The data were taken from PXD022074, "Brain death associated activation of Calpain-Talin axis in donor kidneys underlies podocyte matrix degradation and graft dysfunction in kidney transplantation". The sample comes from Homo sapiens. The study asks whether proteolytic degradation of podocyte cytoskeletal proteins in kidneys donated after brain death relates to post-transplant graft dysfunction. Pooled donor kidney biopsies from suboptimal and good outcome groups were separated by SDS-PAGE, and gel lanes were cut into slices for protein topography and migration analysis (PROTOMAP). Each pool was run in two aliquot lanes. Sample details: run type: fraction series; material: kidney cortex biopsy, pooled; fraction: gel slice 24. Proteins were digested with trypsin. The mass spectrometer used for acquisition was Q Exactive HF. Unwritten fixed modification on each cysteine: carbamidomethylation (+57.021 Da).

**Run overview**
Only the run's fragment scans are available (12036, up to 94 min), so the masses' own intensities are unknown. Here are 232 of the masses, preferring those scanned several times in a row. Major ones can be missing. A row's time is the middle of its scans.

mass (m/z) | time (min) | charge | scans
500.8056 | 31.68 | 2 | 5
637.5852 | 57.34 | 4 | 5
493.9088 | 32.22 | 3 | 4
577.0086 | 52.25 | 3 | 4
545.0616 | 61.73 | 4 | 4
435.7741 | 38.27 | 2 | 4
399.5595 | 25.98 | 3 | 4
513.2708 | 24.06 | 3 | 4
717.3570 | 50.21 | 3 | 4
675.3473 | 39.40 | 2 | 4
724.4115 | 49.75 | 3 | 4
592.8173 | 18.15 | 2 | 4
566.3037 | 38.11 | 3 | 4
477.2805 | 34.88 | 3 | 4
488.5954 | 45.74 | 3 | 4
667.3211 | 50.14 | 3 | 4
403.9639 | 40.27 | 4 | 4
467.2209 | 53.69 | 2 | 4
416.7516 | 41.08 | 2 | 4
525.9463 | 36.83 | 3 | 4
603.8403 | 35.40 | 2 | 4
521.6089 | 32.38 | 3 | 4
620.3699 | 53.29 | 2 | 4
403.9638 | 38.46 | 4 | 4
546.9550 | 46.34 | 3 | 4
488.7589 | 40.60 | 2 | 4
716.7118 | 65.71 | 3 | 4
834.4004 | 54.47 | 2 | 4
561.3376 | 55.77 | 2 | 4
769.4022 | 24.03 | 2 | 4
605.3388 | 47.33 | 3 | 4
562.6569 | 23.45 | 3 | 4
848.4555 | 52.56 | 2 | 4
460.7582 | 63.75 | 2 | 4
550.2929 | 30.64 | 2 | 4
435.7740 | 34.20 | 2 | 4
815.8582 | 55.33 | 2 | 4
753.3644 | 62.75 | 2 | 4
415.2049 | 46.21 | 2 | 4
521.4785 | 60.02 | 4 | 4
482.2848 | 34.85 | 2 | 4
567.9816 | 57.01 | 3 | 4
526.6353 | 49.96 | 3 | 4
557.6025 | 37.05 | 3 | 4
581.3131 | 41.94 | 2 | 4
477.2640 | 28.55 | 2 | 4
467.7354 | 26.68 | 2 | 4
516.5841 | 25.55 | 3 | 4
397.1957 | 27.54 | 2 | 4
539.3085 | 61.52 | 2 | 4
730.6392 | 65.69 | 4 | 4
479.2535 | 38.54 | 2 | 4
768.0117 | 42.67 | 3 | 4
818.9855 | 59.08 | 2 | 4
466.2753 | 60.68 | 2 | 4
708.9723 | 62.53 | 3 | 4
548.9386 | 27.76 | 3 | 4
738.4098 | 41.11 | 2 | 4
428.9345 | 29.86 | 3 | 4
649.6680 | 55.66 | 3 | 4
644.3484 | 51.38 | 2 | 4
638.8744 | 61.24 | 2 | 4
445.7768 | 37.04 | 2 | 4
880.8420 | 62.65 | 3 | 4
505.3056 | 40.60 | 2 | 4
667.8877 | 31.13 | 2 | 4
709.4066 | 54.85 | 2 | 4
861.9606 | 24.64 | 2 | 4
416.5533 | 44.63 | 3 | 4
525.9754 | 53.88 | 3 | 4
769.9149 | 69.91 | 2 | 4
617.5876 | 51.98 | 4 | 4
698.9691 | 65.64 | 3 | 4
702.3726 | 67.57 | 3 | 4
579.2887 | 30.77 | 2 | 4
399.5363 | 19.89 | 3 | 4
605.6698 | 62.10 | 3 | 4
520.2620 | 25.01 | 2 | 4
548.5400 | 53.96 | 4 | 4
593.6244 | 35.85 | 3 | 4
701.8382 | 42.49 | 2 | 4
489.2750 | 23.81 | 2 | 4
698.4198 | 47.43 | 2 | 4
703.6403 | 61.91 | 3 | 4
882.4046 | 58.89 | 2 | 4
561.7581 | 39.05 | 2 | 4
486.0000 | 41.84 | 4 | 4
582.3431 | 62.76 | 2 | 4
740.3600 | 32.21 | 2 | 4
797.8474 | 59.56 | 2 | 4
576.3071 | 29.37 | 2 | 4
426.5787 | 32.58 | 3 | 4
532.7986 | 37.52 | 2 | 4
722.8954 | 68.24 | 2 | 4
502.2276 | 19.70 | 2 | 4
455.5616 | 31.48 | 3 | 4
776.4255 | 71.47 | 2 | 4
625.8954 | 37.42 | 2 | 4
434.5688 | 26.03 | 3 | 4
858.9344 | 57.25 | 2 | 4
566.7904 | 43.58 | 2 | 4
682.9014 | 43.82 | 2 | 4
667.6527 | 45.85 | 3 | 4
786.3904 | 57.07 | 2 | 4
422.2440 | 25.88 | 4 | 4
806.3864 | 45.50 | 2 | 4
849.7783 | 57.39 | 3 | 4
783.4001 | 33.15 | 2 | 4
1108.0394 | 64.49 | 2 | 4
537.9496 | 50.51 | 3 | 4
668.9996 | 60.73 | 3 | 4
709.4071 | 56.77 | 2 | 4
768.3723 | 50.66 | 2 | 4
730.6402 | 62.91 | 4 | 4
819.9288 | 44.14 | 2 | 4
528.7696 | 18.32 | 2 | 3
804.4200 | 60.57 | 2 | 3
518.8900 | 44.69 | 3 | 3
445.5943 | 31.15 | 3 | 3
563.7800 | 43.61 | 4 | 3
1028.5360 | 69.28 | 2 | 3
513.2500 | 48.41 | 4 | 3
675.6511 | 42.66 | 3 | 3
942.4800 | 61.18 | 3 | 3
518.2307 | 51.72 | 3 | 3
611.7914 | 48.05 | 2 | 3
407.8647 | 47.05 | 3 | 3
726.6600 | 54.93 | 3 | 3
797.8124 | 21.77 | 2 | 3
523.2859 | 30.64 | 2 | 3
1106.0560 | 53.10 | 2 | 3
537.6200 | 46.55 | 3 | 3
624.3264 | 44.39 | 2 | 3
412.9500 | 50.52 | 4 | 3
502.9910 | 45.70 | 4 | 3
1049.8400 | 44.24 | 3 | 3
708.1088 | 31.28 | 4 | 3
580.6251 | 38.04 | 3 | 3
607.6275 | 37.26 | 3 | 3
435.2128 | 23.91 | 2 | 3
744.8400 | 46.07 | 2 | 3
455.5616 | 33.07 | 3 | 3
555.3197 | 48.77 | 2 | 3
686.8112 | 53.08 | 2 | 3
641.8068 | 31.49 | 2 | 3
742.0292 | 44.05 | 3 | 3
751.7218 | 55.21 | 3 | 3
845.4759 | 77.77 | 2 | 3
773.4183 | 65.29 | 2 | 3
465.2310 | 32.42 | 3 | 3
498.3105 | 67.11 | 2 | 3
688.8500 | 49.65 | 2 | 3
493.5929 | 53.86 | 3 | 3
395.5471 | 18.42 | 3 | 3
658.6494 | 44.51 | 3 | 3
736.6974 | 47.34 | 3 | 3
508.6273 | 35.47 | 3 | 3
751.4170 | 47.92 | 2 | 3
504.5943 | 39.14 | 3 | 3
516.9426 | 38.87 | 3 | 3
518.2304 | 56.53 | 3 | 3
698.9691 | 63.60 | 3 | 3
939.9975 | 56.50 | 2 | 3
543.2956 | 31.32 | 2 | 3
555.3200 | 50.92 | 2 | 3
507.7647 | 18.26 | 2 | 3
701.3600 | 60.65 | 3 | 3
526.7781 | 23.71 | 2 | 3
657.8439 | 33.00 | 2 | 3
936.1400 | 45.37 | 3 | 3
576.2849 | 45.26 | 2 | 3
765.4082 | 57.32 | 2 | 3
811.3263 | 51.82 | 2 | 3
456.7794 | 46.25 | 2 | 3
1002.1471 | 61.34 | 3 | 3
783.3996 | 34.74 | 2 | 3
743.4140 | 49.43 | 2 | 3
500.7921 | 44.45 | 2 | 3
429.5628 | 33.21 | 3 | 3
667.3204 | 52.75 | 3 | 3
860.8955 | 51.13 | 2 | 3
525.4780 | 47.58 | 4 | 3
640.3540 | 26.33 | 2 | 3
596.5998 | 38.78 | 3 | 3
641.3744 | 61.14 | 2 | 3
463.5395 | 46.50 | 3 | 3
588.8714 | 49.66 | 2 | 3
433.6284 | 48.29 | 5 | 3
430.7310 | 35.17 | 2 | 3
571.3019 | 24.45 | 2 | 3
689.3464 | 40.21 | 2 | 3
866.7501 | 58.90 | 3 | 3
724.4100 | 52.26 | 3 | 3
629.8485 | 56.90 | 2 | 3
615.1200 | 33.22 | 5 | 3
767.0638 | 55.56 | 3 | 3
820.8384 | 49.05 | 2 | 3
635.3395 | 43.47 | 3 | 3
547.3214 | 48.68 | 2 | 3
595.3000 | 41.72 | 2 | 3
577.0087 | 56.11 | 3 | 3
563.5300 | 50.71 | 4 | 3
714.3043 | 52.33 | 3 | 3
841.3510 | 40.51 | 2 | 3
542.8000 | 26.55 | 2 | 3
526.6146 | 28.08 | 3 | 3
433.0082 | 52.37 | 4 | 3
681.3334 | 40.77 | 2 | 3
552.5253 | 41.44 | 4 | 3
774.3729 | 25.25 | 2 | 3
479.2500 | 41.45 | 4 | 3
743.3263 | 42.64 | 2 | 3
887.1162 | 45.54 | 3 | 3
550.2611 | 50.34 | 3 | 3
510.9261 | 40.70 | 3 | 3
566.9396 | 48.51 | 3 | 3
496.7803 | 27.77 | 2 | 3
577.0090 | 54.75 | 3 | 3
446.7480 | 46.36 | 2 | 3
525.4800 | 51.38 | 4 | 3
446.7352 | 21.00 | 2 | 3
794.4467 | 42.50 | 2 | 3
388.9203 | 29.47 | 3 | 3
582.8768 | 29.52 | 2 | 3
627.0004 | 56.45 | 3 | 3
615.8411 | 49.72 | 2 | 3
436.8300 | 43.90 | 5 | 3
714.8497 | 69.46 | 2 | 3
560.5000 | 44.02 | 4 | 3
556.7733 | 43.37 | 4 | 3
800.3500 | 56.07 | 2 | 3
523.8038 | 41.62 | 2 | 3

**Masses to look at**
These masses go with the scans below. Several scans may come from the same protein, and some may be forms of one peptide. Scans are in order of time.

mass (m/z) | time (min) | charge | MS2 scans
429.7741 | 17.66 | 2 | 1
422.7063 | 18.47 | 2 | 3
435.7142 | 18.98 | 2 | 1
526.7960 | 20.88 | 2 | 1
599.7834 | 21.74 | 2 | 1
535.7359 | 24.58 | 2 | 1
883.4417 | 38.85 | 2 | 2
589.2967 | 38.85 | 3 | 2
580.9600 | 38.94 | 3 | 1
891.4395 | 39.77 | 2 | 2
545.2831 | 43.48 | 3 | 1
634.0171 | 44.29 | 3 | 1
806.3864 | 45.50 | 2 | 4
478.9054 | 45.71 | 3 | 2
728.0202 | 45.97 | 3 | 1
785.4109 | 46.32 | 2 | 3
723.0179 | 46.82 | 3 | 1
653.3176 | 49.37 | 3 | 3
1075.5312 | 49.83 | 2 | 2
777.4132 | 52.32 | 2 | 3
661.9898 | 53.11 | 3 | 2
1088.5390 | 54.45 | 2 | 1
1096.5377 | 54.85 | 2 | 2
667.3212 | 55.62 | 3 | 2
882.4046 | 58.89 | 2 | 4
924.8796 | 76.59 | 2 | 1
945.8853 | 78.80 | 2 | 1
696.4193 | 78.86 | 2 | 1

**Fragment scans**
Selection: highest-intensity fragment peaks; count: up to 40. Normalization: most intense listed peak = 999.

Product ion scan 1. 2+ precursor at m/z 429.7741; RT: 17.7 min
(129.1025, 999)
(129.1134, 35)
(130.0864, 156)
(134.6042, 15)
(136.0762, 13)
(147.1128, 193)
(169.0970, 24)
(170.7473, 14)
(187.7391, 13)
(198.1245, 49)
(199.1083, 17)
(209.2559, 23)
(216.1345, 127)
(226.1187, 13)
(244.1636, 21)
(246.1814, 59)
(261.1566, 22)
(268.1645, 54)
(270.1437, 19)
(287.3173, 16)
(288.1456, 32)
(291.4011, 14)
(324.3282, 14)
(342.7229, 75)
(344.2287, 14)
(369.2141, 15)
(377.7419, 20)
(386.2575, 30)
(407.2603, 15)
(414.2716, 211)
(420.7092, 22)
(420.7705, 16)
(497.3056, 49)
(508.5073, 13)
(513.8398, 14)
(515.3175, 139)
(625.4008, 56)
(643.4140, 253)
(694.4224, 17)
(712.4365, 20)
Peptide: SKKTPAVK
Assignment confidence: almost certain
Alternatives: -
Labelled peaks: 129.1025 = y(1)-H2O, 130.0864 = y(1)-NH3, 147.1128 = y(1), 169.0970 = internal PA, 198.1245 = b(2)-H2O, 199.1083 = b(2)-NH3, 216.1345 = b(2), 246.1814 = y(2), 268.1645 = internal PAV, 270.1437 = internal TPA, 344.2287 = b(3), 369.2141 = internal TPAV, 377.7419 = y(7)-NH3²⁺, 386.2575 = y(7)²⁺, 414.2716 = y(4), 420.7705 = prec-H2O²⁺, 497.3056 = y(5)-H2O, 515.3175 = y(5), 625.4008 = y(6)-H2O, 643.4140 = y(6), 694.4224 = b(7)-H2O, 712.4365 = b(7)

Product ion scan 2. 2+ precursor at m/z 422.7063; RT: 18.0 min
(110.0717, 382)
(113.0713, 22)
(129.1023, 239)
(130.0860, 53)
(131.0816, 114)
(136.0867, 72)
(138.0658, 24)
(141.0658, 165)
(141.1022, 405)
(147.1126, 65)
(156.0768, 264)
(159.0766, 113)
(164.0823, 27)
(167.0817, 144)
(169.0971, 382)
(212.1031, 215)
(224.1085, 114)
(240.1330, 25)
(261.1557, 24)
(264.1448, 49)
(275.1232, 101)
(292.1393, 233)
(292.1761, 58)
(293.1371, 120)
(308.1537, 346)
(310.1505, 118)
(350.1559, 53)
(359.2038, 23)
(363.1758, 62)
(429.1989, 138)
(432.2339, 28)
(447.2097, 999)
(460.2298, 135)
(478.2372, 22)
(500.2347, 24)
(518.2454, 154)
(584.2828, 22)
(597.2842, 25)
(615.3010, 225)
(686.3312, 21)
Peptide: ASAPAPGHH
Assignment confidence: almost certain
Alternatives: -
Labelled peaks: 110.0717 = imm(H), 131.0816 = a(2), 138.0658 = y(1)-H2O, 141.0658 = b(2)-H2O, 141.1022 = internal AP-CO, 156.0768 = y(1), 159.0766 = b(2), 169.0971 = internal AP, 212.1031 = b(3)-H2O, 224.1085 = y(4)²⁺, 240.1330 = internal APA, 275.1232 = y(2)-H2O, 292.1393 = internal PGH, 293.1371 = y(2), 308.1537 = y(6)²⁺, 350.1559 = y(3), 363.1758 = internal APGH, 429.1989 = y(4)-H2O, 447.2097 = y(4), 460.2298 = internal PAPGH, 518.2454 = y(5), 615.3010 = y(6), 686.3312 = y(7)

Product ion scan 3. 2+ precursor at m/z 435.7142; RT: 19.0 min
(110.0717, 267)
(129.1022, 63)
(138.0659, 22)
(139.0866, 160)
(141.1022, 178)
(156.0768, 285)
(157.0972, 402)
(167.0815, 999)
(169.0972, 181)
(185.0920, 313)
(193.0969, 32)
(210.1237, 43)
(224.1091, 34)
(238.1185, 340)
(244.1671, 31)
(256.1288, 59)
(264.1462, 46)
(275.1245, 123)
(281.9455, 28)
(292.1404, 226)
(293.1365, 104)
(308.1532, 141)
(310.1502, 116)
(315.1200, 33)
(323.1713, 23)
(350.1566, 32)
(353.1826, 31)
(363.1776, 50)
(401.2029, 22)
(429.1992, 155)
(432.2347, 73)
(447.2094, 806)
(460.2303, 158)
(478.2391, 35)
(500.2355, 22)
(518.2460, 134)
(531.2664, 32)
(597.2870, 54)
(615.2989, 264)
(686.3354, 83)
Relative to scan 2, this peptide measures about 26.02 Da heavier. The peaks in common include scan 2's y(2), y(3), y(4), y(4)²⁺, y(5), y(6), y(6)²⁺ and y(7). Moved by the same mass: scan 2's b(2) to 185.0920.
Peptide: [+26.0157]-ASAPAPGHH
Assignment confidence: highly likely
Alternatives: -
Labelled peaks: 110.0717 = imm(H), 138.0659 = y(1)-H2O, 141.1022 = internal AP-CO, 156.0768 = y(1), 157.0972 = a(2), 167.0815 = b(2)-H2O, 169.0972 = internal AP, 185.0920 = b(2), 224.1091 = y(4)²⁺, 238.1185 = b(3)-H2O, 256.1288 = b(3), 275.1245 = y(2)-H2O, 292.1404 = internal PGH, 293.1365 = y(2), 308.1532 = y(6)²⁺, 323.1713 = internal PAPG, 350.1566 = y(3), 353.1826 = b(4), 363.1776 = internal APGH, 429.1992 = y(4)-H2O, 447.2094 = y(4), 460.2303 = internal PAPGH, 518.2460 = y(5), 615.2989 = y(6), 686.3354 = y(7)

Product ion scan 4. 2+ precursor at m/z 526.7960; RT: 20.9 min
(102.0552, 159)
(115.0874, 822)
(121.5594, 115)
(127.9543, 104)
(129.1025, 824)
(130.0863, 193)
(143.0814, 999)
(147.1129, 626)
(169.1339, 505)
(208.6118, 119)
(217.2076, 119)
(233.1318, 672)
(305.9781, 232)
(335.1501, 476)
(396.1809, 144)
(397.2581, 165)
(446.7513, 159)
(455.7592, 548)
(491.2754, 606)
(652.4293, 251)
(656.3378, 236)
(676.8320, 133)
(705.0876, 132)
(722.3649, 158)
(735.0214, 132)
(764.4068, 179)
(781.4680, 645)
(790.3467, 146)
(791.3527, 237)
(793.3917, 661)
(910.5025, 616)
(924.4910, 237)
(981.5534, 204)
Peptide: AAEEVRHLK
Assignment confidence: almost certain
Alternatives: -
Labelled peaks: 102.0552 = imm(E), 115.0874 = a(2), 129.1025 = y(1)-H2O, 130.0863 = y(1)-NH3, 143.0814 = b(2), 147.1129 = y(1), 397.2581 = y(3), 446.7513 = y(7)-H2O²⁺, 455.7592 = y(7)²⁺, 491.2754 = y(8)²⁺, 652.4293 = y(5), 656.3378 = b(6), 781.4680 = y(6), 793.3917 = b(7), 910.5025 = y(7), 981.5534 = y(8)

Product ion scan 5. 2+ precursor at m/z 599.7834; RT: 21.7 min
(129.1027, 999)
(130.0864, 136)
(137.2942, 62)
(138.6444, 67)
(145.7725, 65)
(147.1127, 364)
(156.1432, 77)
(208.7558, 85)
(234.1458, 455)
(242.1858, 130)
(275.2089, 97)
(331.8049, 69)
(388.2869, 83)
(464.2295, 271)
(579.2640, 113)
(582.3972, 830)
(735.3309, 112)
Peptide: KGDGYVDTESK
Assignment confidence: highly likely
Alternatives: -
Labelled peaks: 129.1027 = y(1)-H2O, 130.0864 = y(1)-NH3, 147.1127 = y(1), 234.1458 = y(2), 464.2295 = y(4), 579.2640 = y(5), 735.3309 = b(7)

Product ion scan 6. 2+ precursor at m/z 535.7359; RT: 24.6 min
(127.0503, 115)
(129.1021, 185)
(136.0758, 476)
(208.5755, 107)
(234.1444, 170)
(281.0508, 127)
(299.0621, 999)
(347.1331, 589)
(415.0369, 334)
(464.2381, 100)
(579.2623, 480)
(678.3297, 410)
Against scan 5, this peptide measures about 128.10 Da lighter. Shared peaks include scan 5's y(2), y(4) and y(5).
Peptide: GDGYVDTESK
Assignment confidence: highly likely
Alternatives: -
Labelled peaks: 129.1021 = y(1)-H2O, 136.0758 = imm(Y), 234.1444 = y(2), 464.2381 = y(4), 579.2623 = y(5), 678.3297 = y(6)

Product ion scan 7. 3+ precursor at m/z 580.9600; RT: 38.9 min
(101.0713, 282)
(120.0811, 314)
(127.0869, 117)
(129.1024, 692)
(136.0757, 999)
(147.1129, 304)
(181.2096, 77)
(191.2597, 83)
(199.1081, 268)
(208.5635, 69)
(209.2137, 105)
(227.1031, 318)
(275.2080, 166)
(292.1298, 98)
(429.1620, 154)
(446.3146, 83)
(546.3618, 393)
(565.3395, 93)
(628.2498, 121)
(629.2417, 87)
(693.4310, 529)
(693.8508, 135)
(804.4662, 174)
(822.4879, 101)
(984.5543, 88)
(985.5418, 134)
Peptide: no reliable match

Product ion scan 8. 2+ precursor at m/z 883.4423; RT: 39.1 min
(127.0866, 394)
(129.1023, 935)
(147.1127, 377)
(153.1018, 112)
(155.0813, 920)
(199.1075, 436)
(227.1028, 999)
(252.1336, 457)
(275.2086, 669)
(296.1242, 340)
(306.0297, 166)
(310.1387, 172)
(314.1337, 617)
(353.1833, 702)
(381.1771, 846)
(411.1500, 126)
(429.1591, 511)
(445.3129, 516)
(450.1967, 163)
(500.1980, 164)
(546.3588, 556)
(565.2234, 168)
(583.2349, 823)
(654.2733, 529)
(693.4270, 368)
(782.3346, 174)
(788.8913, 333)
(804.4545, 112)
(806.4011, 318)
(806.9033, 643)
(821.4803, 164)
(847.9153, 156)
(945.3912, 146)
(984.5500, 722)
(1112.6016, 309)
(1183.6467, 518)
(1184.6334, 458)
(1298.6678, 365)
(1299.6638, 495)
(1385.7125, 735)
Peptide: [+26.0157]-AGPESDAQYQFTGIKK
Assignment confidence: highly likely
Alternatives: -
Labelled peaks: 127.0866 = a(2), 129.1023 = y(1)-H2O, 147.1127 = y(1), 155.0813 = b(2), 199.1075 = internal PE-CO, 227.1028 = internal PE, 252.1336 = b(3), 275.2086 = y(2), 296.1242 = internal PES-H2O, 314.1337 = internal PES, 353.1833 = a(4), 381.1771 = b(4), 429.1591 = internal PESD, 445.3129 = y(4), 450.1967 = b(5)-H2O, 500.1980 = internal PESDA, 546.3588 = y(5), 565.2234 = b(6)-H2O, 583.2349 = b(6), 654.2733 = b(7), 693.4270 = y(6), 782.3346 = b(8), 804.4545 = y(7)-NH3, 806.4011 = y(14)²⁺, 821.4803 = y(7), 945.3912 = b(9), 984.5500 = y(8), 1112.6016 = y(9), 1183.6467 = y(10), 1298.6678 = y(11), 1299.6638 = y(11) isotope, 1385.7125 = y(12)

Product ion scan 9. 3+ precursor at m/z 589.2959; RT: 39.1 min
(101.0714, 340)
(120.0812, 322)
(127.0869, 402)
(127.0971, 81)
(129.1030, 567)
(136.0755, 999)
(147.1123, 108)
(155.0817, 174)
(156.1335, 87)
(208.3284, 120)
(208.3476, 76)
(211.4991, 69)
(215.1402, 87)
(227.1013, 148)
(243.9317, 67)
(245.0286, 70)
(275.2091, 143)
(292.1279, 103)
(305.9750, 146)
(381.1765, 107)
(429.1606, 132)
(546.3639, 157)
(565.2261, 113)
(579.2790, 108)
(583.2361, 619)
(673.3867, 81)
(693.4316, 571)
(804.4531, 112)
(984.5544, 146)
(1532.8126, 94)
The same neutral mass as scan 8, in a different charge state and at about the same time. The peaks in common include that scan's b(2), b(4), b(6), y(1), y(2), y(5), y(6) and y(8).
Peptide: [+26.0157]-AGPESDAQYQFTGIKK
Assignment confidence: highly likely
Alternatives: -
Labelled peaks: 101.0714 = imm(Q), 120.0812 = imm(F), 127.0869 = a(2), 129.1030 = y(1)-H2O, 136.0755 = imm(Y), 147.1123 = y(1), 155.0817 = b(2), 227.1013 = internal PE, 275.2091 = y(2), 292.1279 = internal QY, 381.1765 = b(4), 429.1606 = internal PESD, 546.3639 = y(5), 565.2261 = b(6)-H2O, 583.2361 = b(6), 693.4316 = y(6), 804.4531 = y(7)-NH3, 984.5544 = y(8)

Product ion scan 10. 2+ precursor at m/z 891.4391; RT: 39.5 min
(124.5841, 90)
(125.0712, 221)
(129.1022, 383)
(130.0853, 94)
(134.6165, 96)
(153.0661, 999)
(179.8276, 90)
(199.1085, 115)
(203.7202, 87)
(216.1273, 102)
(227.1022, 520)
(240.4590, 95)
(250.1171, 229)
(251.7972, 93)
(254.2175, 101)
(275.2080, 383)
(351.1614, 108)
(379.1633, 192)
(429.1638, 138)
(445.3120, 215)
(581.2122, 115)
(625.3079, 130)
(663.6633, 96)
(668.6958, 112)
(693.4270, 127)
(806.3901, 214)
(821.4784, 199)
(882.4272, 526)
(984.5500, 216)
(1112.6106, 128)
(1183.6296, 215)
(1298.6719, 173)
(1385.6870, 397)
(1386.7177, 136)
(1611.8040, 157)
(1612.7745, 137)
Against scan 8, the neutral mass is about 15.99 Da heavier. Recurring here: that scan's y(6), y(7), y(8), y(9), y(10), y(11), y(12) and y(14)²⁺.
Peptide: [+42.0106]-AGPESDAQYQFTGIKK
Assignment confidence: almost certain
Alternatives: -
Labelled peaks: 129.1022 = y(1)-H2O, 130.0853 = y(1)-NH3, 153.0661 = b(2)-H2O, 199.1085 = internal PE-CO, 227.1022 = internal PE, 250.1171 = b(3)-H2O, 275.2080 = y(2), 379.1633 = b(4)-H2O, 429.1638 = internal PESD, 445.3120 = y(4), 581.2122 = b(6)-H2O, 693.4270 = y(6), 806.3901 = y(14)²⁺, 821.4784 = y(7), 882.4272 = prec-H2O²⁺, 984.5500 = y(8), 1112.6106 = y(9), 1183.6296 = y(10), 1298.6719 = y(11), 1385.6870 = y(12), 1611.8040 = y(14)

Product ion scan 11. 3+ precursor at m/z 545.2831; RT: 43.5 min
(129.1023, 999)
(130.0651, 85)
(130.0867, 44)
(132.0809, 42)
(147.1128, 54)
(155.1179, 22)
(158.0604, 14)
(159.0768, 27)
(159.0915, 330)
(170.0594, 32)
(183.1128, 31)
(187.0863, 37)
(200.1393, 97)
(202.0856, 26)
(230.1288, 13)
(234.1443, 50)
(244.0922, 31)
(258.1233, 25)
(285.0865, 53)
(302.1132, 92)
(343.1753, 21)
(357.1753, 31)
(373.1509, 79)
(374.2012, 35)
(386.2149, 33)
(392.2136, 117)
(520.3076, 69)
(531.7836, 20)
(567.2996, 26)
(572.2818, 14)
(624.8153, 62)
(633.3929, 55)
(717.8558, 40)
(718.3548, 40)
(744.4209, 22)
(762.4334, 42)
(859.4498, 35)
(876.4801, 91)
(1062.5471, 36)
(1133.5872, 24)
Peptide: AKWDAWNELKGTSK
Assignment confidence: almost certain
Alternatives: -
Labelled peaks: 129.1023 = y(1)-H2O, 130.0867 = y(1)-NH3, 147.1128 = y(1), 159.0768 = internal GT, 159.0915 = y(3)-H2O²⁺, 183.1128 = b(2)-NH3, 200.1393 = b(2), 230.1288 = internal AW-CO, 234.1443 = y(2), 244.0922 = internal NE, 258.1233 = internal AW, 302.1132 = internal WD, 357.1753 = internal NEL, 373.1509 = internal WDA, 374.2012 = y(4)-H2O, 386.2149 = b(3), 392.2136 = y(4), 520.3076 = y(5), 531.7836 = y(9)²⁺, 567.2996 = y(10)²⁺, 572.2818 = b(5), 624.8153 = y(11)²⁺, 633.3929 = y(6), 717.8558 = y(12)²⁺, 718.3548 = y(12)²⁺ isotope, 744.4209 = y(7)-H2O, 762.4334 = y(7), 859.4498 = y(8)-NH3, 876.4801 = y(8), 1062.5471 = y(9), 1133.5872 = y(10)

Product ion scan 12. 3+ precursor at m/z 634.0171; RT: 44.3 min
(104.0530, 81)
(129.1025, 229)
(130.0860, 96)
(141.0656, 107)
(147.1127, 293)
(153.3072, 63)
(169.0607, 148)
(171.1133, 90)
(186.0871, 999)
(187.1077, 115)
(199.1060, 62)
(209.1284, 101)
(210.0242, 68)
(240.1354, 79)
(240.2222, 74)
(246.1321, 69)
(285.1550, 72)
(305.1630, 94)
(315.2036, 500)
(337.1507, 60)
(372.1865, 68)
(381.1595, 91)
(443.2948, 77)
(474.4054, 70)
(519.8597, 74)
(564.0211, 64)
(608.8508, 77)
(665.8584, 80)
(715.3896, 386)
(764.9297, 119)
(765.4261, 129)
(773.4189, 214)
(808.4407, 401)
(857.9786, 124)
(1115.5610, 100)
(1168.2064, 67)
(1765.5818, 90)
Peptide: ANVSVVDLTCRLEKPAK
Assignment confidence: almost certain
Alternatives: -
Labelled peaks: 129.1025 = y(1)-H2O, 130.0860 = y(1)-NH3, 147.1127 = y(1), 169.0607 = b(2)-NH3, 186.0871 = b(2), 187.1077 = internal VS, 285.1550 = b(3), 315.2036 = y(3), 372.1865 = b(4), 443.2948 = y(4), 665.8584 = y(11)²⁺, 715.3896 = y(12)²⁺, 764.9297 = y(13)²⁺, 765.4261 = y(13)²⁺ isotope, 808.4407 = y(14)²⁺, 857.9786 = y(15)²⁺

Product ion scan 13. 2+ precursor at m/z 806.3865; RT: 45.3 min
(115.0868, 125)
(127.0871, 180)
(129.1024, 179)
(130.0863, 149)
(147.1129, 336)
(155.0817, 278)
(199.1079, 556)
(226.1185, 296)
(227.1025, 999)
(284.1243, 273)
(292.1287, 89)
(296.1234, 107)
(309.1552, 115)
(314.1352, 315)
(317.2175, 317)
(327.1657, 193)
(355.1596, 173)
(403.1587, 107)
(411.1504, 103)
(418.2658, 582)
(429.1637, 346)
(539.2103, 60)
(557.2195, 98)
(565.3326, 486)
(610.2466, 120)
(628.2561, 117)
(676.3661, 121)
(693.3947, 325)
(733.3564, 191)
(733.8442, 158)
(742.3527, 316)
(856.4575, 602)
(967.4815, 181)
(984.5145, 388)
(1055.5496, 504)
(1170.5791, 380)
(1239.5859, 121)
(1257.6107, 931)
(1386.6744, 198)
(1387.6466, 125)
Peptide: AGPESDAQYQFTGIK
Assignment confidence: almost certain
Alternatives: -
Labelled peaks: 127.0871 = internal GP-CO, 129.1024 = y(1)-H2O, 130.0863 = y(1)-NH3, 147.1129 = y(1), 155.0817 = internal GP, 199.1079 = internal PE-CO, 226.1185 = b(3), 227.1025 = internal PE, 284.1243 = internal GPE, 292.1287 = internal QY, 296.1234 = internal PES-H2O, 314.1352 = internal PES, 317.2175 = y(3), 327.1657 = a(4), 355.1596 = b(4), 418.2658 = y(4), 429.1637 = internal PESD, 539.2103 = b(6)-H2O, 557.2195 = b(6), 565.3326 = y(5), 610.2466 = b(7)-H2O, 628.2561 = b(7), 676.3661 = y(6)-NH3, 693.3947 = y(6), 733.3564 = y(13)-H2O²⁺, 733.8442 = y(13)-NH3²⁺, 742.3527 = y(13)²⁺, 856.4575 = y(7), 967.4815 = y(8)-NH3, 984.5145 = y(8), 1055.5496 = y(9), 1170.5791 = y(10), 1239.5859 = y(11)-H2O, 1257.6107 = y(11)

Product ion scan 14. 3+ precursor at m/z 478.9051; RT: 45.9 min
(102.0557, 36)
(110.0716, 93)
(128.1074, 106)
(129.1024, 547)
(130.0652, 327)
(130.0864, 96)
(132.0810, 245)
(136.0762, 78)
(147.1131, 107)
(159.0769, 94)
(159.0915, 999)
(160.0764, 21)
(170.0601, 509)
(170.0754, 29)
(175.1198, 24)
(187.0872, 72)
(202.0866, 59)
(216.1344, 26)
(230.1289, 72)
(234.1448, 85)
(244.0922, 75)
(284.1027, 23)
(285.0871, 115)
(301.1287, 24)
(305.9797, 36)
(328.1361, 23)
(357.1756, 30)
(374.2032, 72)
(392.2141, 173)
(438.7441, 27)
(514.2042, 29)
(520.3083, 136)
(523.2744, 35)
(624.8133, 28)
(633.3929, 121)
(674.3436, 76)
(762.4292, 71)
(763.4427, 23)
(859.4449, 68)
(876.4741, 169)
Against scan 11, the neutral mass is about 199.13 Da lighter. Recurring here: that scan's y(1), y(2), y(4), y(5), y(6), y(7), y(8) and y(11)²⁺.
Peptide: WDAWNELKGTSK
Assignment confidence: almost certain
Alternatives: -
Labelled peaks: 102.0557 = imm(E), 129.1024 = y(1)-H2O, 130.0864 = y(1)-NH3, 147.1131 = y(1), 159.0769 = internal GT, 159.0915 = imm(W), 216.1344 = y(2)-H2O, 234.1448 = y(2), 244.0922 = internal NE, 284.1027 = b(2)-H2O, 301.1287 = internal WN, 357.1756 = internal NEL, 374.2032 = y(4)-H2O, 392.2141 = y(4), 438.7441 = y(8)²⁺, 520.3083 = y(5), 523.2744 = y(9)-NH3²⁺, 624.8133 = y(11)²⁺, 633.3929 = y(6), 762.4292 = y(7), 859.4449 = y(8)-NH3, 876.4741 = y(8)

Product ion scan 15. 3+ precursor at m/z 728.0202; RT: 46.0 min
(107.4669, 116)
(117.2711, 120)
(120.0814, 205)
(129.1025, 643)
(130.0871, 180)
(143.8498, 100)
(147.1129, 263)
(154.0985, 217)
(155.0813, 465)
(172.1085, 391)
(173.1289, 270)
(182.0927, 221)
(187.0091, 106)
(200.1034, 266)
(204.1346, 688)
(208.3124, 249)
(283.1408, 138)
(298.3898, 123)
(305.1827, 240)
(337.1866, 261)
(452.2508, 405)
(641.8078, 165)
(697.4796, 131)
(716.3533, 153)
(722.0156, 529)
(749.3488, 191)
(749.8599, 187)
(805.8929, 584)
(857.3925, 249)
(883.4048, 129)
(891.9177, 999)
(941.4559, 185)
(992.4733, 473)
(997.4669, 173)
Peptide: QATVGDINTERP[+15.9949]GM[+15.9949]LDFTGK
Assignment confidence: more likely than not
Alternatives: -
Labelled peaks: 120.0814 = imm(F), 129.1025 = y(1)-H2O, 130.0871 = y(1)-NH3, 147.1129 = y(1), 172.1085 = a(2), 182.0927 = b(2)-H2O, 200.1034 = b(2), 204.1346 = y(2), 283.1408 = b(3)-H2O, 305.1827 = y(3), 452.2508 = y(4), 641.8078 = y(11)²⁺, 722.0156 = prec-H2O³⁺, 749.3488 = y(13)²⁺, 805.8929 = y(14)²⁺, 857.3925 = b(16)-NH3²⁺, 891.9177 = y(16)²⁺, 941.4559 = y(17)²⁺, 997.4669 = y(9)

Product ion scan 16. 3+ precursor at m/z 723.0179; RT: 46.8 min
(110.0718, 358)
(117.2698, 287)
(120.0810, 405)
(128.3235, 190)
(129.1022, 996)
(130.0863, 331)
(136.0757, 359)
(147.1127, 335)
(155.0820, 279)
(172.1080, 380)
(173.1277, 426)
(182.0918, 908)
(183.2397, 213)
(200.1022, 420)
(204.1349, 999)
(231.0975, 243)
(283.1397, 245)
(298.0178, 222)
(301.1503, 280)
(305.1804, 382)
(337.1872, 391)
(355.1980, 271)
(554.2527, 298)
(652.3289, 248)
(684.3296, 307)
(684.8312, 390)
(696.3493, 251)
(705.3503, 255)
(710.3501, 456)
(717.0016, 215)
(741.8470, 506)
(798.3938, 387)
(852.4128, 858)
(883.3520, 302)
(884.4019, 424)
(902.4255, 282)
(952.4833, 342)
Peptide: QATVGDIN[+0.9840]TERPGM[+15.9949]LDFTGK
Assignment confidence: less likely
Alternatives: -
Labelled peaks: 120.0810 = imm(F), 129.1022 = y(1)-H2O, 130.0863 = y(1)-NH3, 147.1127 = y(1), 155.0820 = internal PG, 172.1080 = a(2), 182.0918 = b(2)-H2O, 200.1022 = b(2), 204.1349 = y(2), 231.0975 = internal TE, 283.1397 = b(3)-H2O, 301.1503 = b(3), 305.1804 = y(3), 554.2527 = b(6)-H2O, 684.3296 = y(12)²⁺, 684.8312 = y(12)²⁺ isotope, 717.0016 = prec-H2O³⁺, 741.8470 = y(13)²⁺, 798.3938 = y(14)²⁺, 884.4019 = y(8)

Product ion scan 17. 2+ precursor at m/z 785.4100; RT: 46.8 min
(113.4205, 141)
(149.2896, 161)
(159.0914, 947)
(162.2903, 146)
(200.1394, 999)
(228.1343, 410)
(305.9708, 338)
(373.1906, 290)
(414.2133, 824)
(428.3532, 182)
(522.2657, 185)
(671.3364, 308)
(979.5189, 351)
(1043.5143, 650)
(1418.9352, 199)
Peptide: NIWIPM[+15.9949]KPYYTK
Assignment confidence: highly likely
Alternatives: -
Labelled peaks: 159.0914 = imm(W), 200.1394 = a(2), 228.1343 = b(2), 373.1906 = internal PM[+15.9949]K, 414.2133 = b(3), 522.2657 = y(8)²⁺, 671.3364 = y(5), 979.5189 = y(8)-CH4SO, 1043.5143 = y(8)

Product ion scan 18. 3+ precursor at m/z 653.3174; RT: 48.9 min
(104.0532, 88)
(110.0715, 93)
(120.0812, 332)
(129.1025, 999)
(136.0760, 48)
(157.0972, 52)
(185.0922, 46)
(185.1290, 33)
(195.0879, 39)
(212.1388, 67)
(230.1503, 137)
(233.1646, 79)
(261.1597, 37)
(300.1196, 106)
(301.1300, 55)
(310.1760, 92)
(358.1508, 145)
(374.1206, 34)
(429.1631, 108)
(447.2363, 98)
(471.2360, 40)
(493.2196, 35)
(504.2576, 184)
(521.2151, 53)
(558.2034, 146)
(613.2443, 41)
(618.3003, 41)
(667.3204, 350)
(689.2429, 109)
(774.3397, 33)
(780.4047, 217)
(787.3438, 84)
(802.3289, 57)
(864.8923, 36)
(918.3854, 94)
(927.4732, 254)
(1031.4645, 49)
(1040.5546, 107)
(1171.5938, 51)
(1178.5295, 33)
Peptide: TKPSDEEMLFIYGHYK
Assignment confidence: almost certain
Alternatives: -
Labelled peaks: 104.0532 = imm(M), 110.0715 = imm(H), 120.0812 = imm(F), 129.1025 = y(1)-H2O, 136.0760 = imm(Y), 157.0972 = internal PS-CO, 185.0922 = internal PS, 195.0879 = internal GH, 212.1388 = b(2)-H2O, 230.1503 = b(2), 233.1646 = internal LF-CO, 261.1597 = internal LF, 300.1196 = internal PSD, 301.1300 = internal HY, 310.1760 = y(2), 358.1508 = internal YGH, 374.1206 = internal DEE, 429.1631 = internal PSDE, 447.2363 = y(3), 471.2360 = internal IYGH, 504.2576 = y(4), 521.2151 = internal YGHY, 558.2034 = internal PSDEE, 667.3204 = y(5), 689.2429 = internal PSDEEM, 780.4047 = y(6), 787.3438 = b(7), 864.8923 = y(14)²⁺, 918.3854 = b(8), 927.4732 = y(7), 1031.4645 = b(9), 1040.5546 = y(8), 1171.5938 = y(9), 1178.5295 = b(10)

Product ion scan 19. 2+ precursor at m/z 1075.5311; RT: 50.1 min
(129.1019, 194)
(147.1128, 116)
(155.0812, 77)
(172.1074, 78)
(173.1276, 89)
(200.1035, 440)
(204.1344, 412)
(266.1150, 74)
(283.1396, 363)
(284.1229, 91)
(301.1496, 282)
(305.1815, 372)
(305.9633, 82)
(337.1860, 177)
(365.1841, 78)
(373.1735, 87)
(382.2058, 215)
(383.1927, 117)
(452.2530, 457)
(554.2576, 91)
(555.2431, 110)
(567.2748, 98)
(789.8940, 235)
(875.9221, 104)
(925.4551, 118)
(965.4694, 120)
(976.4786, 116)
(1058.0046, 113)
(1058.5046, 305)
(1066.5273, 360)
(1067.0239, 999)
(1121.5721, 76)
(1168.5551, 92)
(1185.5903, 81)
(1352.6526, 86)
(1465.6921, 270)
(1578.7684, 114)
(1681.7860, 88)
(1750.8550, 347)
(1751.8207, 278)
Peptide: QATVGDINTERPGMLDFTGK
Assignment confidence: almost certain
Alternatives: -
Labelled peaks: 129.1019 = y(1)-H2O, 147.1128 = y(1), 155.0812 = internal PG, 172.1074 = a(2), 200.1035 = b(2), 204.1344 = y(2), 283.1396 = b(3)-H2O, 284.1229 = b(3)-NH3, 301.1496 = b(3), 305.1815 = y(3), 373.1735 = internal TVGD, 382.2058 = b(4)-H2O, 383.1927 = b(4)-NH3, 452.2530 = y(4), 554.2576 = b(6)-H2O, 555.2431 = b(6)-NH3, 567.2748 = y(5), 789.8940 = y(14)²⁺, 875.9221 = y(16)²⁺, 925.4551 = y(17)²⁺, 965.4694 = y(9), 1066.5273 = prec-H2O²⁺, 1067.0239 = prec-NH3²⁺, 1121.5721 = y(10), 1168.5551 = b(11)-NH3, 1185.5903 = b(11), 1465.6921 = y(13), 1578.7684 = y(14), 1681.7860 = b(16)-NH3, 1750.8550 = y(16)

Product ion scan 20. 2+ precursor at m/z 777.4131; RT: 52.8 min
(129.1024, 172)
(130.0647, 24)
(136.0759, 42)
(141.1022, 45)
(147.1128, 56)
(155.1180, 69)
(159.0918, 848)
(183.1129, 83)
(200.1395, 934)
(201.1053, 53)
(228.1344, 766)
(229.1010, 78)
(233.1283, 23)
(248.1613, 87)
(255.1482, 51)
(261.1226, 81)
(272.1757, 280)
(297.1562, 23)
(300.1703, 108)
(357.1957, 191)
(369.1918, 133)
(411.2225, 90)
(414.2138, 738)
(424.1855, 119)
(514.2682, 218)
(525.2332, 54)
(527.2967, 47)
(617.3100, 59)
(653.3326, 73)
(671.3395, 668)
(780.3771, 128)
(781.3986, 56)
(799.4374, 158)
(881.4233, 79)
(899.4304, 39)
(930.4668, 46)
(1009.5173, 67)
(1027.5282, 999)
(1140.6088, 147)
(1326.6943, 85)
Against scan 17, this peptide measures about 15.99 Da lighter. Recurring here: that scan's b(2), b(3) and y(5). Moved by the same mass, divided by the ion's charge: that scan's y(8) to 1027.5282, y(8)²⁺ to 514.2682.
Peptide: NIWIPMKPYYTK
Assignment confidence: almost certain
Alternatives: -
Labelled peaks: 129.1024 = y(1)-H2O, 136.0759 = imm(Y), 147.1128 = y(1), 159.0918 = imm(W), 200.1395 = a(2), 201.1053 = internal PM-CO, 228.1344 = b(2), 229.1010 = internal PM, 233.1283 = internal PY-CO, 248.1613 = y(2), 261.1226 = internal PY, 272.1757 = internal IW-CO, 300.1703 = internal IW, 357.1957 = internal PMK, 411.2225 = y(3), 414.2138 = b(3), 424.1855 = internal PYY, 514.2682 = y(8)²⁺, 525.2332 = internal PYYT, 527.2967 = b(4), 617.3100 = internal PMKPY, 653.3326 = y(5)-H2O, 671.3395 = y(5), 780.3771 = internal PMKPYY, 799.4374 = y(6), 930.4668 = y(7), 1009.5173 = y(8)-H2O, 1027.5282 = y(8), 1140.6088 = y(9), 1326.6943 = y(10)

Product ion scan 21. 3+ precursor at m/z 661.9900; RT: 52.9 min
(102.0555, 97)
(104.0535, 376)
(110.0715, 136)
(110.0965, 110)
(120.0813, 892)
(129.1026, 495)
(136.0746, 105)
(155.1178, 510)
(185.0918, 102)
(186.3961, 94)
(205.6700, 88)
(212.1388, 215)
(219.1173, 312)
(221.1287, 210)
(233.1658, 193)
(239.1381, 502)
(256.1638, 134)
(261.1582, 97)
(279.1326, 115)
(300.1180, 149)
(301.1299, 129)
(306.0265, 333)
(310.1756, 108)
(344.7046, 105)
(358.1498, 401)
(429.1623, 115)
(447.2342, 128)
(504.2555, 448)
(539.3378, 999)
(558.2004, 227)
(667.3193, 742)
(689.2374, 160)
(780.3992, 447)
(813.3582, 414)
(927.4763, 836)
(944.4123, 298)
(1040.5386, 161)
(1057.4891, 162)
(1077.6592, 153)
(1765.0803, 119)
Relative to scan 18, this peptide measures about 26.02 Da heavier. The peaks in common include scan 18's y(2), y(3), y(4), y(5), y(6), y(7) and y(8). Moved by the same mass: scan 18's b(2) to 256.1638, b(7) to 813.3582, b(8) to 944.4123, b(9) to 1057.4891.
Peptide: [+26.0157]-TKPSDEEMLFIYGHYK
Assignment confidence: more likely than not
Alternatives: -
Labelled peaks: 102.0555 = imm(E), 104.0535 = imm(M), 110.0715 = imm(H), 120.0813 = imm(F), 129.1026 = y(1)-H2O, 136.0746 = imm(Y), 185.0918 = internal PS, 233.1658 = internal LF-CO, 239.1381 = b(2)-NH3, 256.1638 = b(2), 261.1582 = internal LF, 300.1180 = internal PSD, 301.1299 = internal HY, 310.1756 = y(2), 358.1498 = internal YGH, 429.1623 = internal PSDE, 447.2342 = y(3), 504.2555 = y(4), 558.2004 = internal PSDEE, 667.3193 = y(5), 780.3992 = y(6), 813.3582 = b(7), 927.4763 = y(7), 944.4123 = b(8), 1040.5386 = y(8), 1057.4891 = b(9)

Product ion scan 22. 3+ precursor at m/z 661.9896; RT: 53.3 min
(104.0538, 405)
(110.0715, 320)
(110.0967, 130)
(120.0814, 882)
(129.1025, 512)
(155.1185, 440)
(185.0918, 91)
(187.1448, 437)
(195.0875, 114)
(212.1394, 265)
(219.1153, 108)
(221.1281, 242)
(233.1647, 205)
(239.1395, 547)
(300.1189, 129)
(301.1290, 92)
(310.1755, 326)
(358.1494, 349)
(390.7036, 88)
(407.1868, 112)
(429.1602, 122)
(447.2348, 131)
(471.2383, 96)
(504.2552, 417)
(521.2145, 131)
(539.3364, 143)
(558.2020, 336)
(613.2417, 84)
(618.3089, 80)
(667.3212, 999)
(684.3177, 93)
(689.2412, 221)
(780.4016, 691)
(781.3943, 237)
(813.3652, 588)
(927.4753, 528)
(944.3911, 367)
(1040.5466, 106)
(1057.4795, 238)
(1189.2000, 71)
Compared with scan 18, the neutral mass is about 26.02 Da heavier. Shared peaks include that scan's y(2), y(3), y(4), y(5), y(6), y(7) and y(8). Shifted by that mass: that scan's b(7) to 813.3652, b(8) to 944.3911, b(9) to 1057.4795.
Peptide: [+26.0157]-TKPSDEEMLFIYGHYK
Assignment confidence: about even
Alternatives: -
Labelled peaks: 104.0538 = imm(M), 110.0715 = imm(H), 120.0814 = imm(F), 129.1025 = y(1)-H2O, 185.0918 = internal PS, 195.0875 = internal GH, 239.1395 = b(2)-NH3, 300.1189 = internal PSD, 301.1290 = internal HY, 310.1755 = y(2), 358.1494 = internal YGH, 390.7036 = y(6)²⁺, 407.1868 = b(7)²⁺, 429.1602 = internal PSDE, 447.2348 = y(3), 504.2552 = y(4), 521.2145 = internal YGHY, 558.2020 = internal PSDEE, 667.3212 = y(5), 684.3177 = b(6), 689.2412 = internal PSDEEM, 780.4016 = y(6), 813.3652 = b(7), 927.4753 = y(7), 944.3911 = b(8), 1040.5466 = y(8), 1057.4795 = b(9)

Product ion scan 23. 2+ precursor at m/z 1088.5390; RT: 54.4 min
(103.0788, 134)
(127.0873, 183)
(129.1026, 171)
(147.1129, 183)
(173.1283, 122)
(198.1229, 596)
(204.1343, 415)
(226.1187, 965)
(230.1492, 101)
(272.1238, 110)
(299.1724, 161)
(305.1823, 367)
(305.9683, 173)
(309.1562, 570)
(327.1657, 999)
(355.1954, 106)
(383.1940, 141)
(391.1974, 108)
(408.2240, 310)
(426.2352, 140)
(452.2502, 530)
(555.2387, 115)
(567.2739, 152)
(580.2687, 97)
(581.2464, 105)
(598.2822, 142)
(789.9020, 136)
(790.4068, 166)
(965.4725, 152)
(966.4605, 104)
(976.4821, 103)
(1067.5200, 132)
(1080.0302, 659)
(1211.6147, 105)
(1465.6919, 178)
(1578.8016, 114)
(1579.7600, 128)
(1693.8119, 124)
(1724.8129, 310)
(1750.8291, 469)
Against scan 19, this peptide measures about 26.02 Da heavier. Shared peaks include scan 19's y(3), y(4), y(5), y(9), y(13), y(14), y(14)²⁺ and y(16). Moved by the same mass: scan 19's b(2) to 226.1187, b(3) to 327.1657, b(11) to 1211.6147.
Peptide: [+26.0157]-QATVGDINTERPGMLDFTGK
Assignment confidence: highly likely
Alternatives: -
Labelled peaks: 127.0873 = a(1), 129.1026 = y(1)-H2O, 147.1129 = y(1), 198.1229 = a(2), 204.1343 = y(2), 226.1187 = b(2), 272.1238 = internal VGD, 299.1724 = a(3), 305.1823 = y(3), 309.1562 = b(3)-H2O, 327.1657 = b(3), 408.2240 = b(4)-H2O, 426.2352 = b(4), 452.2502 = y(4), 567.2739 = y(5), 580.2687 = b(6)-H2O, 598.2822 = b(6), 789.9020 = y(14)²⁺, 790.4068 = y(14)²⁺ isotope, 965.4725 = y(9), 1080.0302 = prec-NH3²⁺, 1211.6147 = b(11), 1465.6919 = y(13), 1578.8016 = y(14), 1693.8119 = y(15), 1724.8129 = b(16), 1750.8291 = y(16)

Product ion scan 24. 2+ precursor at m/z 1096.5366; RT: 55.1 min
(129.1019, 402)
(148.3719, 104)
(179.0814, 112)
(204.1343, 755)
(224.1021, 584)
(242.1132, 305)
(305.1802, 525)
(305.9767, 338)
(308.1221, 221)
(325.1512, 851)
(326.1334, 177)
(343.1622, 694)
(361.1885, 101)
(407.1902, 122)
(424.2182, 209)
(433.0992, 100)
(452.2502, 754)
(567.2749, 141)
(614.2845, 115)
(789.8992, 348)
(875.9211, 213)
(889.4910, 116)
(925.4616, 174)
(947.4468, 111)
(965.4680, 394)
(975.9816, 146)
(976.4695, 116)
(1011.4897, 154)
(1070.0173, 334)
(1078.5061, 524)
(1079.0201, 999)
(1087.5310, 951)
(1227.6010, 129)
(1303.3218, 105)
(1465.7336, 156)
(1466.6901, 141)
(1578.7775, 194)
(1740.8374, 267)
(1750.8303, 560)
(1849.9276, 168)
Compared with scan 19, this peptide measures about 42.01 Da heavier. Shared peaks include scan 19's y(4), y(5), y(9), y(14), y(14)²⁺, y(16), y(16)²⁺ and y(17)²⁺. Shifted by that mass: that scan's b(2) to 242.1132, b(3) to 343.1622, b(11) to 1227.6010.
Peptide: [+42.0106]-QATVGDINTERPGMLDFTGK
Assignment confidence: highly likely
Alternatives: -
Labelled peaks: 129.1019 = y(1)-H2O, 204.1343 = y(2), 224.1021 = b(2)-H2O, 242.1132 = b(2), 305.1802 = y(3), 325.1512 = b(3)-H2O, 326.1334 = b(3)-NH3, 343.1622 = b(3), 424.2182 = b(4)-H2O, 452.2502 = y(4), 567.2749 = y(5), 614.2845 = b(6), 789.8992 = y(14)²⁺, 875.9211 = y(16)²⁺, 925.4616 = y(17)²⁺, 947.4468 = y(9)-H2O, 965.4680 = y(9), 975.9816 = y(18)²⁺, 1011.4897 = y(19)²⁺, 1087.5310 = prec-H2O²⁺, 1227.6010 = b(11), 1465.7336 = y(13), 1578.7775 = y(14), 1740.8374 = b(16), 1750.8303 = y(16), 1849.9276 = y(17)

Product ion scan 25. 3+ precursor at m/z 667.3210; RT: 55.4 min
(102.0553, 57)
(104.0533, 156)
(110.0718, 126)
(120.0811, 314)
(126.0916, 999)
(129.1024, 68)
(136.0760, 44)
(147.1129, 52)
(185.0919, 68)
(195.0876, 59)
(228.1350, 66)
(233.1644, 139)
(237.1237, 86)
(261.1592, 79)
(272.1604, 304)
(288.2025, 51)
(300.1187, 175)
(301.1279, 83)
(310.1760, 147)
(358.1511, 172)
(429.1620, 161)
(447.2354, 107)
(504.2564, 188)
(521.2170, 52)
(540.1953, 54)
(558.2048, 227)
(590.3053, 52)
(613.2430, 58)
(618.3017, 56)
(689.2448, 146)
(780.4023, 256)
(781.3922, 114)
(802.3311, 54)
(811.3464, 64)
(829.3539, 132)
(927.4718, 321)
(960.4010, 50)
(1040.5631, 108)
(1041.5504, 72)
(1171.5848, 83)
Against scan 18, the neutral mass is about 42.01 Da heavier. Shared peaks include that scan's y(2), y(3), y(4), y(6), y(7) and y(8). Shifted by that mass: that scan's b(2) to 272.1604, b(7) to 829.3539, b(8) to 960.4010.
Peptide: [+42.0106]-TKPSDEEMLFIYGHYK
Assignment confidence: highly likely
Alternatives: -
Labelled peaks: 102.0553 = imm(E), 104.0533 = imm(M), 110.0718 = imm(H), 120.0811 = imm(F), 129.1024 = y(1)-H2O, 136.0760 = imm(Y), 147.1129 = y(1), 185.0919 = internal PS, 195.0876 = internal GH, 233.1644 = internal LF-CO, 261.1592 = internal LF, 272.1604 = b(2), 300.1187 = internal PSD, 301.1279 = internal HY, 310.1760 = y(2), 358.1511 = internal YGH, 429.1620 = internal PSDE, 447.2354 = y(3), 504.2564 = y(4), 521.2170 = internal YGHY, 558.2048 = internal PSDEE, 689.2448 = internal PSDEEM, 780.4023 = y(6), 811.3464 = b(7)-H2O, 829.3539 = b(7), 927.4718 = y(7), 960.4010 = b(8), 1040.5631 = y(8)

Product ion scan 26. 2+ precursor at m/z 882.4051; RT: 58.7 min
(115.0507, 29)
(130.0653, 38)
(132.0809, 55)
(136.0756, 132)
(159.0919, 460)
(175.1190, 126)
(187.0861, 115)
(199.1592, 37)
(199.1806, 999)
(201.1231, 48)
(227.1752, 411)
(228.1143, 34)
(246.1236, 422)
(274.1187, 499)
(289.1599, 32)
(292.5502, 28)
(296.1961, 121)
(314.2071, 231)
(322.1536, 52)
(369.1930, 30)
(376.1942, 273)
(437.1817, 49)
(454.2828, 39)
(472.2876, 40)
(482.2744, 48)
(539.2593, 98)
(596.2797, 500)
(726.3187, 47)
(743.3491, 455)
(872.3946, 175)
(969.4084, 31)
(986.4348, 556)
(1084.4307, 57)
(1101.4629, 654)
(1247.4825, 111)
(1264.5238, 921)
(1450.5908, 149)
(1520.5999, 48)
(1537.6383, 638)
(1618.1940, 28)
Peptide: LISWYDNEFGYSNR
Assignment confidence: almost certain
Alternatives: -
Labelled peaks: 136.0756 = imm(Y), 159.0919 = imm(W), 175.1190 = y(1), 199.1806 = a(2), 201.1231 = internal IS, 227.1752 = b(2), 246.1236 = internal SW-CO, 274.1187 = internal SW, 289.1599 = y(2), 296.1961 = b(3)-H2O, 314.2071 = b(3), 376.1942 = y(3), 437.1817 = internal SWY, 482.2744 = b(4)-H2O, 539.2593 = y(4), 596.2797 = y(5), 726.3187 = y(6)-NH3, 743.3491 = y(6), 872.3946 = y(7), 969.4084 = y(8)-NH3, 986.4348 = y(8), 1084.4307 = y(9)-NH3, 1101.4629 = y(9), 1264.5238 = y(10), 1450.5908 = y(11), 1520.5999 = y(12)-NH3, 1537.6383 = y(12)

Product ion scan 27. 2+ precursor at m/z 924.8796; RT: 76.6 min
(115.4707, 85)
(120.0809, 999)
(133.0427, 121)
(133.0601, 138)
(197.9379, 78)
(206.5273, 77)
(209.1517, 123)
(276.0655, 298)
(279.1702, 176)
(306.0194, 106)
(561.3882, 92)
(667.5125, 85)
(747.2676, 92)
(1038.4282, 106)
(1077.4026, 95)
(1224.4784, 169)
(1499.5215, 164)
Peptide: DCFGCLREWCDAFL
Assignment confidence: highly likely
Alternatives: -
Labelled peaks: 120.0809 = imm(F), 133.0427 = imm(C(cam)), 276.0655 = b(2), 279.1702 = y(2), 1038.4282 = b(8), 1224.4784 = b(9), 1499.5215 = b(11)

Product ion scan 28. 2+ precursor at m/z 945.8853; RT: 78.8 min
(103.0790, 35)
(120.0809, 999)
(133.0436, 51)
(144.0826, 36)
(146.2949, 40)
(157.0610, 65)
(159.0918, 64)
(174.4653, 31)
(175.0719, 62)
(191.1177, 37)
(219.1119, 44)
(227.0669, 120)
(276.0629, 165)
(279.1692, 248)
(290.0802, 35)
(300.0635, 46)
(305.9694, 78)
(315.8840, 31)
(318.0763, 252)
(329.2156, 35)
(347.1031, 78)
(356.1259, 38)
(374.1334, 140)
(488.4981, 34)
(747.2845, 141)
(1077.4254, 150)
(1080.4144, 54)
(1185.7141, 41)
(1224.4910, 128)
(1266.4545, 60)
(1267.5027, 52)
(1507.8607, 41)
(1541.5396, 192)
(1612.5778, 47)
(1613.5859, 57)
Peptide: [+42.0106]-DCFGCLREWCDAFL
Assignment confidence: less likely
Alternatives: -
Labelled peaks: 120.0809 = imm(F), 133.0436 = imm(C(cam)), 159.0918 = imm(W), 191.1177 = internal AF-CO, 219.1119 = internal AF, 276.0629 = internal CD, 279.1692 = y(2), 290.0802 = a(2), 300.0635 = b(2)-H2O, 318.0763 = b(2), 1080.4144 = b(8), 1541.5396 = b(11), 1612.5778 = b(12), 1613.5859 = b(12) isotope

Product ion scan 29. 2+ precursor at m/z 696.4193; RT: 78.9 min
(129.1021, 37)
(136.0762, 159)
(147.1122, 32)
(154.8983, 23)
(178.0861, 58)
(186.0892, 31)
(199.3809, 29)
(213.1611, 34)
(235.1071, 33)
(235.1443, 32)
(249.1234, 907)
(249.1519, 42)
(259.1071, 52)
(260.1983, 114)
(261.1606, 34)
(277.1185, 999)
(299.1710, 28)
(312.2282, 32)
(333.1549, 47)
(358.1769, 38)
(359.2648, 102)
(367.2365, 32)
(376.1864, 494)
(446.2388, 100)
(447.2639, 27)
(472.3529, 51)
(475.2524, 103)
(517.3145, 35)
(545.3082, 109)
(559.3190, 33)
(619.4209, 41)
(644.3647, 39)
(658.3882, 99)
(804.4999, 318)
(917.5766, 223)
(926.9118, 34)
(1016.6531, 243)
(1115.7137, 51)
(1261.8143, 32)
Peptide: [+42.0106]-AYVVLGQFLVLK
Assignment confidence: highly likely
Alternatives: -
Labelled peaks: 129.1021 = y(1)-H2O, 136.0762 = imm(Y), 147.1122 = y(1), 186.0892 = internal GQ, 213.1611 = internal VL, 249.1234 = a(2), 259.1071 = b(2)-H2O, 260.1983 = y(2), 261.1606 = internal FL, 277.1185 = b(2), 299.1710 = internal LGQ, 312.2282 = internal VVL, 333.1549 = internal GQF, 358.1769 = b(3)-H2O, 359.2648 = y(3), 376.1864 = b(3), 446.2388 = internal LGQF, 447.2639 = a(4), 472.3529 = y(4), 475.2524 = b(4), 619.4209 = y(5), 804.4999 = y(7), 917.5766 = y(8), 1016.6531 = y(9), 1115.7137 = y(10)

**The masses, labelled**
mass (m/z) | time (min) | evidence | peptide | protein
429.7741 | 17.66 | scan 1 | SKKTPAVK | ATP5MK
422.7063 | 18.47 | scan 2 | ASAPAPGHH | ATP5MJ
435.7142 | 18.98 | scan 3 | [+26.0157]-ASAPAPGHH | ATP5MJ
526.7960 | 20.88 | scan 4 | AAEEVRHLK | DBI
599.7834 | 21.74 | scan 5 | KGDGYVDTESK | SELENOW
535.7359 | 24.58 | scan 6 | GDGYVDTESK | SELENOW
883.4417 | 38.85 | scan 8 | [+26.0157]-AGPESDAQYQFTGIKK | ATP5MK
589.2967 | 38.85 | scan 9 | [+26.0157]-AGPESDAQYQFTGIKK | ATP5MK
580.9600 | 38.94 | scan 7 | unassigned | -
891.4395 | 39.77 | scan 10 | [+42.0106]-AGPESDAQYQFTGIKK | ATP5MK
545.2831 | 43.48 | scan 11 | AKWDAWNELKGTSK | DBI
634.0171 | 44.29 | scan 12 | ANVSVVDLTCRLEKPAK | GAPDH
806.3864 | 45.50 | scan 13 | AGPESDAQYQFTGIK | ATP5MK
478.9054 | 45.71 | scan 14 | WDAWNELKGTSK | DBI
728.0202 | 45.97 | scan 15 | QATVGDINTERP[+15.9949]GM[+15.9949]LDFTGK (uncertain) | DBI, if the peptide is right
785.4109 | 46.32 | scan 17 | NIWIPM[+15.9949]KPYYTK | ATP5MJ
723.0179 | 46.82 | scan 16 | QATVGDIN[+0.9840]TERPGM[+15.9949]LDFTGK (only a guess) | DBI, if the peptide is right
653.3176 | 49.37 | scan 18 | TKPSDEEMLFIYGHYK | DBI
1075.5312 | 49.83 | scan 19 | QATVGDINTERPGMLDFTGK | DBI
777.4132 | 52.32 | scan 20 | NIWIPMKPYYTK | ATP5MJ
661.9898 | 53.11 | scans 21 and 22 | [+26.0157]-TKPSDEEMLFIYGHYK (uncertain) | DBI, if the peptide is right
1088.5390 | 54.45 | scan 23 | [+26.0157]-QATVGDINTERPGMLDFTGK | DBI
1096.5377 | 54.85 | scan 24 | [+42.0106]-QATVGDINTERPGMLDFTGK | DBI
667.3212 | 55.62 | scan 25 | [+42.0106]-TKPSDEEMLFIYGHYK | DBI
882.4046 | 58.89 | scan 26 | LISWYDNEFGYSNR | GAPDH
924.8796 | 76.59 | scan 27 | DCFGCLREWCDAFL | BANF1
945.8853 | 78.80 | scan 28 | [+42.0106]-DCFGCLREWCDAFL (only a guess) | BANF1, if the peptide is right
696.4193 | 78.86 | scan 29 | [+42.0106]-AYVVLGQFLVLK | BANF1

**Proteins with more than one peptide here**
- Scans 1, 8, 9, 10 and 13: 3 peptides of ATP synthase F(0) complex subunit k, mitochondrial (ATP5MK, Q96IX5). These scans cover residues 2-17 and 49-56 of its 58 residues.
- Scans 2, 3, 17 and 20: 2 peptides of ATP synthase F(0) complex subunit j, mitochondrial (ATP5MJ, P56378). These scans cover residues 8-19 and 50-58 of its 58 residues.
- Scans 4, 11, 14, 18, 19, 23, 24 and 25: 5 peptides of Acyl-CoA-binding protein (DBI, P07108). These scans cover residues 9-67 of its 87 residues. Scans 15, 16, 21 and 22 may belong here too.
- Scans 5 and 6: 2 peptides of Selenoprotein W (SELENOW, P63302). These scans cover residues 62-72 of its 87 residues.
- Scans 12 and 26: 2 peptides of Glyceraldehyde-3-phosphate dehydrogenase (GAPDH, P04406). These scans cover residues 238-254 and 310-323 of its 335 residues.
- Scans 27 and 29: 2 peptides of Barrier-to-autointegration factor (BANF1, O75531). These scans cover residues 42-53 and 76-89 of its 89 residues. Scan 28 may belong here too.